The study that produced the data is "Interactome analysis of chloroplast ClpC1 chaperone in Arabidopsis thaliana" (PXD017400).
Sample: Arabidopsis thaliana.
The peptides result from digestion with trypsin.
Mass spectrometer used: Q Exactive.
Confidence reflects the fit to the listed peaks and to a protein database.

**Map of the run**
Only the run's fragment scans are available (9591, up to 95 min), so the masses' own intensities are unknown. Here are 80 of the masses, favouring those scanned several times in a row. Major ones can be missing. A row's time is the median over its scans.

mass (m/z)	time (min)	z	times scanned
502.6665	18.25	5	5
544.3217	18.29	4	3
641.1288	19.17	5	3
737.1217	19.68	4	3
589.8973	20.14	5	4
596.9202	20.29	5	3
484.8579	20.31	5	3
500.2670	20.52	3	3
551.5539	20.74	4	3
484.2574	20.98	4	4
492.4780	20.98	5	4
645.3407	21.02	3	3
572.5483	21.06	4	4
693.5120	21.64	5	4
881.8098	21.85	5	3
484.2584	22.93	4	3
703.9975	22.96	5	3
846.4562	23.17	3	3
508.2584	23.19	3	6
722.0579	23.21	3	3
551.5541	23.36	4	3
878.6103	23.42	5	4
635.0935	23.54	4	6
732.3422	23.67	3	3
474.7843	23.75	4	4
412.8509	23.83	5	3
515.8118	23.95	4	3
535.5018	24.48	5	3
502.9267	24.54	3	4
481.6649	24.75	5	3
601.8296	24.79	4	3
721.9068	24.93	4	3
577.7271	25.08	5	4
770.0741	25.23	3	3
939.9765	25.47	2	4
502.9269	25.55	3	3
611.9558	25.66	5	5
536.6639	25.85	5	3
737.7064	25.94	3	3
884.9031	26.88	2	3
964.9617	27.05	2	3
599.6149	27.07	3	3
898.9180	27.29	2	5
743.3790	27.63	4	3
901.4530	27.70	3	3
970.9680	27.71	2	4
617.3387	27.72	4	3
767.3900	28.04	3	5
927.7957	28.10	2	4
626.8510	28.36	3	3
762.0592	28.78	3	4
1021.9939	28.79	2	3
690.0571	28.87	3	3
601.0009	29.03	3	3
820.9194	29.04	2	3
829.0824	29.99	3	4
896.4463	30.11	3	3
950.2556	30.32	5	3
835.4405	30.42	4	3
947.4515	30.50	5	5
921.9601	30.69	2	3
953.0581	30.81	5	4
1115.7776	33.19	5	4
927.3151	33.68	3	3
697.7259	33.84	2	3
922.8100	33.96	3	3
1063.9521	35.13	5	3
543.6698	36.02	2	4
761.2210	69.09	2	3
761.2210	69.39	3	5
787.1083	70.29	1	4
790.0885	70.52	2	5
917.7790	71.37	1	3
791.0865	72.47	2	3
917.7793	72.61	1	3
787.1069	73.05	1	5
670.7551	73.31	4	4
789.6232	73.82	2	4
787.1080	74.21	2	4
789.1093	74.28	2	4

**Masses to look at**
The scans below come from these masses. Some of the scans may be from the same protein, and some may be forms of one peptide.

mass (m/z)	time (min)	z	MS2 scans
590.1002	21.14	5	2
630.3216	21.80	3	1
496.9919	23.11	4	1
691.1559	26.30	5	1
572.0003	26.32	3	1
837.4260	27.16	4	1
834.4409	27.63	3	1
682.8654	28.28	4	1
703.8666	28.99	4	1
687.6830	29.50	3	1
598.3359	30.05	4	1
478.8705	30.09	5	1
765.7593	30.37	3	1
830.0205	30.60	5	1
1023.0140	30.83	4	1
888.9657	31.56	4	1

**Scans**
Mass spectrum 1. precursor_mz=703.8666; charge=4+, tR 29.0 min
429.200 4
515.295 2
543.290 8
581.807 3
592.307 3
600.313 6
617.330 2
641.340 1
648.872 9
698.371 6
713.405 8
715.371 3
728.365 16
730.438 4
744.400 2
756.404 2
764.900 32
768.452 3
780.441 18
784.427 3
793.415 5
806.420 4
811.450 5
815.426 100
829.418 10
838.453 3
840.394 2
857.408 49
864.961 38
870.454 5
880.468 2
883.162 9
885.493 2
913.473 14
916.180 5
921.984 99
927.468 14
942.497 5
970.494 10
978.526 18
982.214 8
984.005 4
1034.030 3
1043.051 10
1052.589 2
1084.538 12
Shortlist:
- GRDTLGQEINVTCEVQQLLGNNRVR (high)
Fragment ions:
a5 515.295
b5 543.290
b11^2 592.307
b6 600.313
y5-NH3 641.340
y11^2 648.872
y6-NH3 698.371
y12^2 713.405
b7 728.365
y13-NH3^2 756.404
y13^2 764.900
y14-H2O^2 806.420
y7-NH3 811.450
y14^2 815.426
a8 829.418
b8-NH3 840.394
b8 857.408
y15^2 864.961
y16-NH3^2 913.473
y16^2 921.984
a9 942.497
b9 970.494
y17^2 978.526
y18-H2O^2 1034.030
y18^2 1043.051
y9-NH3 1052.589
b10 1084.538

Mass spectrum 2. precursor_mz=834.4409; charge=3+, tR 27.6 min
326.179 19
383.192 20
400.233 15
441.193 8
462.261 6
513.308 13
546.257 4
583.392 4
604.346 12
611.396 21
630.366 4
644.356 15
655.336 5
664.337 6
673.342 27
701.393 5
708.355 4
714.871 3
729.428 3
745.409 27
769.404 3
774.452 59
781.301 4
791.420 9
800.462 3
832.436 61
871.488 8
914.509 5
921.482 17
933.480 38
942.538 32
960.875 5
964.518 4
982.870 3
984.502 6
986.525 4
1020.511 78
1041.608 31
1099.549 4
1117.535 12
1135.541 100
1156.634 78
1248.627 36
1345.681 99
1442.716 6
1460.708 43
Shortlist:
- GLAAKGIYPAVDPLDSTSTMLQPR (very high)
Fragment ions:
PAVD internal 383.192
y3 400.233
y4 513.308
a7 583.392
b7 611.396
y5 644.356
y12-H2O^2 664.337
y12^2 673.342
y6 745.409
b8 774.452
y7 832.436
y8 933.480
b10 942.538
y9 1020.511
b11 1041.608
y10-H2O 1117.535
y10 1135.541
b12 1156.634
y11 1248.627
y12 1345.681
y13-H2O 1442.716
y13 1460.708

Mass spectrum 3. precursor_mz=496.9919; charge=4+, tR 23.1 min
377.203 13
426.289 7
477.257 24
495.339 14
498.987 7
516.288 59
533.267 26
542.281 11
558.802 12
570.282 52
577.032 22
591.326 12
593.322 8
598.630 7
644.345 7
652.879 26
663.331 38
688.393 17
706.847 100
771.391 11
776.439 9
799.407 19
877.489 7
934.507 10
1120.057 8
Shortlist:
- NSWGKSWGESGYLRMAR (high)
Fragment ions:
y3 377.203
y8^2 477.257
y14^3 533.267
y11^2 663.331
y12^2 706.847
y14^2 799.407

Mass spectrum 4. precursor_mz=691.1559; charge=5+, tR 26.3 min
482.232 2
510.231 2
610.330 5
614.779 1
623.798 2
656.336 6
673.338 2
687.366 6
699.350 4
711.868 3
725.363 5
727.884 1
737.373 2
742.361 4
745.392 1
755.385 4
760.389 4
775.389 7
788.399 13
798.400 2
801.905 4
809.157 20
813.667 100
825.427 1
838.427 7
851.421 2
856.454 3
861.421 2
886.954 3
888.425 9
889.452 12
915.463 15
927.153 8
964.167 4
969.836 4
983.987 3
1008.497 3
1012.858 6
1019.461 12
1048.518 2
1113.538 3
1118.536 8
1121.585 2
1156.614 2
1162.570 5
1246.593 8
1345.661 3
Shortlist:
- TVTNEQLTKLVEEHGAVEKVQVMYDKYSGR (very high)
Fragment ions:
y4 482.232
y8^2 510.231
y5 610.330
y10^2 623.798
y17^3 656.336
y11^2 673.338
y18^3 699.350
y6 725.363
y12^2 737.373
y19^3 742.361
y20^3 775.389
y13^2 801.905
y14^2 851.421
y15^2 886.954
y7 888.425
y23^3 889.452
y16^2 915.463
y24^3 927.153
y25^3 969.836
y17^2 983.987
y26^3 1012.858
y8 1019.461
y18^2 1048.518
y9 1118.536
y20^2 1162.570
y10 1246.593
y11 1345.661

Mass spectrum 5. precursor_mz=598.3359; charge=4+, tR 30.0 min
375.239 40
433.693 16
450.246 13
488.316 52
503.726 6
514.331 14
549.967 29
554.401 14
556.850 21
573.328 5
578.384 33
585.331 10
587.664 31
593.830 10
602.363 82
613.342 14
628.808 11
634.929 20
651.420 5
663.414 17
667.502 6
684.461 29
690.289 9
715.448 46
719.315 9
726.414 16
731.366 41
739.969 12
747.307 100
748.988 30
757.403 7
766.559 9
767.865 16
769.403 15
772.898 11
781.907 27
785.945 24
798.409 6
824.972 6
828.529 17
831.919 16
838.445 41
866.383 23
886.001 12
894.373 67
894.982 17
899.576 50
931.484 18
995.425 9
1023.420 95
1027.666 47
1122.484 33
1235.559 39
Shortlist:
- SMREEGGFEVIKKAILNLSLR (very high)
Fragment ions:
y3 375.239
y4 488.316
y9^2 514.331
y10^2 578.384
y5-NH3 585.331
parent-H2O^4 593.830
y5 602.363
y11^2 634.929
y12^2 684.461
b6 690.289
y6 715.448
a7 719.315
y13-H2O^2 739.969
b7 747.307
y13^2 748.988
b14-H2O^2 772.898
b14^2 781.907
y7 828.529
b15^2 838.445
a8 866.383
b8 894.373
b16^2 894.982
y8 899.576
a9 995.425
b9 1023.420
y9 1027.666
b10 1122.484
b11 1235.559

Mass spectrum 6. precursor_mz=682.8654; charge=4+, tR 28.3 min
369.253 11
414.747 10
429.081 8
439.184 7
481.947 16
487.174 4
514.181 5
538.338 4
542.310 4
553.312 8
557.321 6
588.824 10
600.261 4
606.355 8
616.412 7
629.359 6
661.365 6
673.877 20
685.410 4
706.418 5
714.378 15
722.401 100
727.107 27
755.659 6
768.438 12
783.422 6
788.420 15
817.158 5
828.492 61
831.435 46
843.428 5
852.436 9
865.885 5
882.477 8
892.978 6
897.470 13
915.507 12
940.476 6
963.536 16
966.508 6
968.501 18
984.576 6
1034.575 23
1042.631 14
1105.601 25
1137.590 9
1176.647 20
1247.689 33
Shortlist:
- LALALGDENAVSMPVAAAANEAFKKAR (high)
Fragment ions:
b4 369.253
y14^3 481.947
y10^2 553.312
y11^2 588.824
y13^2 673.877
y14^2 722.401
b8 783.422
y16^2 831.435
b9 897.470
y8 963.536
b10 968.501
y9 1034.575
y10 1105.601
b12-NH3 1137.590
y11 1176.647
y12 1247.689

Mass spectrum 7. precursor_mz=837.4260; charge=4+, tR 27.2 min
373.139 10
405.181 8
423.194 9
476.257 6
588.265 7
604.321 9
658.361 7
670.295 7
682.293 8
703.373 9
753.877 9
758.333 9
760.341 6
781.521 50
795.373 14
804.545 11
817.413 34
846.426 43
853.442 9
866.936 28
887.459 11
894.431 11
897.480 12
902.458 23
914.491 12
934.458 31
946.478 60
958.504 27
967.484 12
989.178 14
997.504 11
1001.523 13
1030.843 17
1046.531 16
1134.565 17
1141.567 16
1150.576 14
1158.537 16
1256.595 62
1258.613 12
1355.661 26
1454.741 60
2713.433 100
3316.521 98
Shortlist:
- ASYTMQLAKFDVVPQHIQNQLSSKDQEVAA (high)
Fragment ions:
DQE internal 373.139
b4-H2O 405.181
b4 423.194
PQHIQ internal 604.321
b6 682.293
b7 795.373
y9 934.458
b10 1141.567
b20^2 1150.576
b11 1256.595
b12 1355.661
b13 1454.741

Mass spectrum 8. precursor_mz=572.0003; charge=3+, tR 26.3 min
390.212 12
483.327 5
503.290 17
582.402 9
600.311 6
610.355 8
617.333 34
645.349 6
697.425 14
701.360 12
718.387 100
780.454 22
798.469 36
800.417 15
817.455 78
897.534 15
Shortlist:
- GIKLAVDTVVTNLQSR (very high)
Fragment ions:
y3 390.212
b5 483.327
y4 503.290
b6 582.402
y5-NH3 600.311
y5 617.333
b7 697.425
y6-NH3 701.360
y6 718.387
b8-H2O 780.454
b8 798.469
y7-NH3 800.417
y7 817.455
b9 897.534

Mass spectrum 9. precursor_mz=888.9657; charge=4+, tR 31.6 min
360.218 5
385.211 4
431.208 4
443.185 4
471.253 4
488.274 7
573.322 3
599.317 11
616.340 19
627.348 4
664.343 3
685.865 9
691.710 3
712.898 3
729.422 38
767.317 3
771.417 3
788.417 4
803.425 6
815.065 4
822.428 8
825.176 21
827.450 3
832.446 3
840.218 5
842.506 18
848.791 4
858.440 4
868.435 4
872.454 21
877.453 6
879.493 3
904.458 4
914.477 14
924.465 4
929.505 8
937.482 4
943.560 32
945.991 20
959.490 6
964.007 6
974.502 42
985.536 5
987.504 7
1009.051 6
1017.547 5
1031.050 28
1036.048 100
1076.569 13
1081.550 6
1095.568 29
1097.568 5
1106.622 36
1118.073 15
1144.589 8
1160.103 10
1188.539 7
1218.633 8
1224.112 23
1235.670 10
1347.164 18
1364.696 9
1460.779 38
Shortlist:
- AAEIFSNKKVSGEVPWFGIEQEYTLLQQNVK (very high)
Fragment ions:
y3 360.218
b4 385.211
PWF internal 431.208
y4-NH3 471.253
y4 488.274
y5-NH3 599.317
y5 616.340
y6 729.422
y13^2 803.425
y7 842.506
b16^2 872.454
b24^3 904.458
b17-NH3^2 937.482
y8 943.560
b17^2 945.991
b18^2 974.502
b19^2 1031.050
b20^2 1095.568
y9 1106.622
y10-NH3 1218.633
b22^2 1224.112
y10 1235.670
b24-H2O^2 1347.164
b14 1460.779

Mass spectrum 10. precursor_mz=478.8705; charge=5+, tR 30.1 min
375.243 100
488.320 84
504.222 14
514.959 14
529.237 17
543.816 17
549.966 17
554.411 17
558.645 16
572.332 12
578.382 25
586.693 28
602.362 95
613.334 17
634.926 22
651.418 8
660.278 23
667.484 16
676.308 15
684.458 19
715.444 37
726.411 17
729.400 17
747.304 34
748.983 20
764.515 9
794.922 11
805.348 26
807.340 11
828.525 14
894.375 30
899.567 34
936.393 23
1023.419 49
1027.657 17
The same neutral mass as scan 5, at another charge and at about the same time. Recurring here: that scan's y6, y7, y8, y9, y10^2, y11^2, y12^2 and y13^2.
Shortlist:
- SMREEGGFEVIKKAILNLSLR (very high)
Fragment ions:
y4 488.320
b4 504.222
y10^2 578.382
y16^3 586.693
y5 602.362
y11^2 634.926
y12^2 684.458
y6 715.444
b7 747.304
y13^2 748.983
y7 828.525
b8 894.375
y8 899.567
b9 1023.419
y9 1027.657

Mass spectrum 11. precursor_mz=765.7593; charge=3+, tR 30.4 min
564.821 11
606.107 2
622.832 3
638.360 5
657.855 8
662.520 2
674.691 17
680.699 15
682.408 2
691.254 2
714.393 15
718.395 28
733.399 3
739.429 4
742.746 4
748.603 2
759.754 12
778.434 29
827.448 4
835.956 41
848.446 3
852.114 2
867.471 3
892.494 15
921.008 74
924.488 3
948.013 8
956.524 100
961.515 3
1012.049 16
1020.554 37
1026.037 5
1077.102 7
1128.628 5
Shortlist:
- AALQAGIDKLADCVGLTLGPRGR (high)
Fragment ions:
y11^2 564.821
y13^2 657.855
y14^2 714.393
y21^3 718.395
y7-NH3 739.429
parent-H2O^3 759.754
y15^2 778.434
y16-NH3^2 827.448
y16^2 835.956
y17^2 892.494
y18^2 921.008
y19-NH3^2 948.013
y19^2 956.524
y20-NH3^2 1012.049
y20^2 1020.554
y21^2 1077.102
y11 1128.628

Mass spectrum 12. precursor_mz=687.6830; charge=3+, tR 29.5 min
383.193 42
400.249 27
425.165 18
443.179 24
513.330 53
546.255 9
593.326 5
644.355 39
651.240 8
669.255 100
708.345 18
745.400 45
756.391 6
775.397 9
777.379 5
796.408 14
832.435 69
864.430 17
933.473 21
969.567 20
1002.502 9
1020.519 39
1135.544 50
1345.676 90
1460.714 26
Against scan 2, the neutral mass is about 440.27 Da lighter. The peaks in common include that scan's y5, y6, y7, y8, y9, y10, y12 and y13.
Shortlist:
- GIYPAVDPLDSTSTMLQPR (very high)
Fragment ions:
PAVD internal 383.193
PAVDPL internal 593.326
y5 644.355
y6 745.400
y7 832.435
y16^2 864.430
y8 933.473
y18^2 1002.502
y9 1020.519
y10 1135.544
y12 1345.676
y13 1460.714

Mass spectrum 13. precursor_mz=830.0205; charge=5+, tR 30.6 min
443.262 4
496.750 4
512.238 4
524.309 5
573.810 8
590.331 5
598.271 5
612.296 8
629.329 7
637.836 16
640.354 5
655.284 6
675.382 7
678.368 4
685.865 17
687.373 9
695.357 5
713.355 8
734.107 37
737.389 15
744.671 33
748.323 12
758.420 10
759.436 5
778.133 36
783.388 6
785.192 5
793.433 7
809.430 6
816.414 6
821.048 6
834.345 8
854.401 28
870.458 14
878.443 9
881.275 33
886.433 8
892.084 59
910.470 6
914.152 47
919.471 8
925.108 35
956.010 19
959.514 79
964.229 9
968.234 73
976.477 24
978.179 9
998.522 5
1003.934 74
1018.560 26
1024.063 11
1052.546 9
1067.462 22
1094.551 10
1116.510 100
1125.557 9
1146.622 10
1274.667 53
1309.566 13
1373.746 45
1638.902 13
Shortlist:
- YLLERITEQAGVVLTLDPKPIEGDWNGAGC(cam)HTNYSTK (high)
Fragment ions:
PIEGD internal 512.238
b9^2 573.810
y11^2 598.271
y5 612.296
b11-NH3^2 629.329
b11^2 637.836
y12^2 655.284
b5 675.382
b12-H2O^2 678.368
b12^2 687.373
y6 713.355
y20^3 744.671
y13^2 748.323
y15^2 834.345
y23^3 854.401
y24^3 892.084
y25^3 925.108
y18^2 1003.934
b8 1018.560
y9 1067.462
y20^2 1116.510
b9 1146.622
b11 1274.667
y12 1309.566
b12 1373.746

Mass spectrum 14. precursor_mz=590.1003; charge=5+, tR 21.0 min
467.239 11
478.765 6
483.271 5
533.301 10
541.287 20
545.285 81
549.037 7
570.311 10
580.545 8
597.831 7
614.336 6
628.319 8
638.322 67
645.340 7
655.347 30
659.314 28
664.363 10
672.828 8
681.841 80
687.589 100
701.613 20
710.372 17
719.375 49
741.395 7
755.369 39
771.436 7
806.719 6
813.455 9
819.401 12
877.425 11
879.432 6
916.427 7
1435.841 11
Shortlist:
- RLTGKHETASIDQFSWGVANRGC(cam)SIR (high)
Fragment ions:
y8^2 467.239
b10^2 541.287
y10^2 545.285
b11^2 597.831
y11^2 638.322
b12^2 655.347
y12-H2O^2 672.828
y12^2 681.841
b13-H2O^2 710.372
b13^2 719.375
y13^2 755.369
y14^2 819.401
y8-NH3 916.427

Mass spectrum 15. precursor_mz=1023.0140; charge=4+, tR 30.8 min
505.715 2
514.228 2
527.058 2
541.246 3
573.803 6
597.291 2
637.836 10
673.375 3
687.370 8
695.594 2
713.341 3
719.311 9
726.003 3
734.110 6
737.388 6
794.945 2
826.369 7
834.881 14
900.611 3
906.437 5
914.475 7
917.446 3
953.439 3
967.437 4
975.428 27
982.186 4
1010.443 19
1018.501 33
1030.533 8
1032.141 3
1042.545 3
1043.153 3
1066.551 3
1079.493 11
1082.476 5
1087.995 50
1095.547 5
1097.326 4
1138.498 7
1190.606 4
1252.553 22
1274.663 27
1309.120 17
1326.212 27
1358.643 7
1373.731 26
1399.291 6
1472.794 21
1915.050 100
Against scan 13, this peptide measures about 57.04 Da lighter. The peaks in common include that scan's b9^2, b11, b11^2, b12, b12^2 and y6. Moved by the same mass, divided by the ion's charge: scan 13's y9 to 1010.443, y12 to 1252.553, y18^2 to 975.428, y20^2 to 1087.995.
Shortlist:
- YLLERITEQAGVVLTLDPKPIEGDWNGAGCHTNYSTK (high)
Fragment ions:
y9^2 505.715
y10^2 541.246
b9^2 573.803
b11^2 637.836
b12^2 687.370
y6 713.341
y18^2 975.428
y9 1010.443
parent-H2O^4 1018.501
y20-NH3^2 1079.493
y20^2 1087.995
y11 1138.498
y12 1252.553
b11 1274.663
y24^2 1309.120
b24^2 1326.212
y25^2 1358.643
b12 1373.731
b13 1472.794
b17 1915.050

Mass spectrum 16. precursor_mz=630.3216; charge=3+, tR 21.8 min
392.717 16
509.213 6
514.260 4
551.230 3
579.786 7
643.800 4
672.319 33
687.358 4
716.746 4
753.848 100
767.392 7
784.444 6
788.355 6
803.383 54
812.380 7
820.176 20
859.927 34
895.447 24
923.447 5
Shortlist:
- VALVYGQMNEPPGARMR (very high)
Fragment ions:
y7^2 392.717
y9^2 514.260
y10^2 579.786
y11^2 643.800
y12^2 672.319
y13^2 753.848
y7-NH3 767.392
y14^2 803.383
y15^2 859.927
y16^2 895.447

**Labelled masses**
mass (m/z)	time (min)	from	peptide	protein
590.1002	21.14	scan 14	RLTGKHETASIDQFSWGVANRGC(cam)SIR	GLN2
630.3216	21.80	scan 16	VALVYGQMNEPPGARMR	atpB
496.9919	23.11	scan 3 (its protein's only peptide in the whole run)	NSWGKSWGESGYLRMAR	RD21A (rests on one peptide)
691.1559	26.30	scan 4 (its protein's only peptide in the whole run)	TVTNEQLTKLVEEHGAVEKVQVMYDKYSGR	PSRP2 (rests on one peptide)
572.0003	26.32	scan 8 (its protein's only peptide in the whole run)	GIKLAVDTVVTNLQSR	At2g33210 (rests on one peptide)
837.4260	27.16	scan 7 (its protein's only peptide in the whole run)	ASYTMQLAKFDVVPQHIQNQLSSKDQEVAA	CPEFG (rests on one peptide)
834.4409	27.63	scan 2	GLAAKGIYPAVDPLDSTSTMLQPR	atpB
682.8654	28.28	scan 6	LALALGDENAVSMPVAAAANEAFKKAR	GLYR1
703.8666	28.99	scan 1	GRDTLGQEINVTCEVQQLLGNNRVR	atpB
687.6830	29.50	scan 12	GIYPAVDPLDSTSTMLQPR	atpB
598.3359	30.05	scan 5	SMREEGGFEVIKKAILNLSLR	GLN2
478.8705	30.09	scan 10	SMREEGGFEVIKKAILNLSLR	GLN2
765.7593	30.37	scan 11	AALQAGIDKLADCVGLTLGPRGR	CPN60A1
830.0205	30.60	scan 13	YLLERITEQAGVVLTLDPKPIEGDWNGAGC(cam)HTNYSTK	GLN2
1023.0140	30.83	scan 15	YLLERITEQAGVVLTLDPKPIEGDWNGAGCHTNYSTK	GLN2
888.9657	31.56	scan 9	AAEIFSNKKVSGEVPWFGIEQEYTLLQQNVK	GLN2

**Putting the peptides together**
- Scans 1, 2, 12 and 16: 4 peptides of ATP synthase subunit beta, chloroplastic (atpB, P19366). These scans cover residues 51-75, 232-248 and 355-378 of its 498 residues.
- Scans 5, 9, 10, 13, 14 and 15: 4 peptides of Glutamine synthetase, chloroplastic/mitochondrial (GLN2, Q43127). These scans cover residues 168-198, 277-334 and 349-374 of its 430 residues.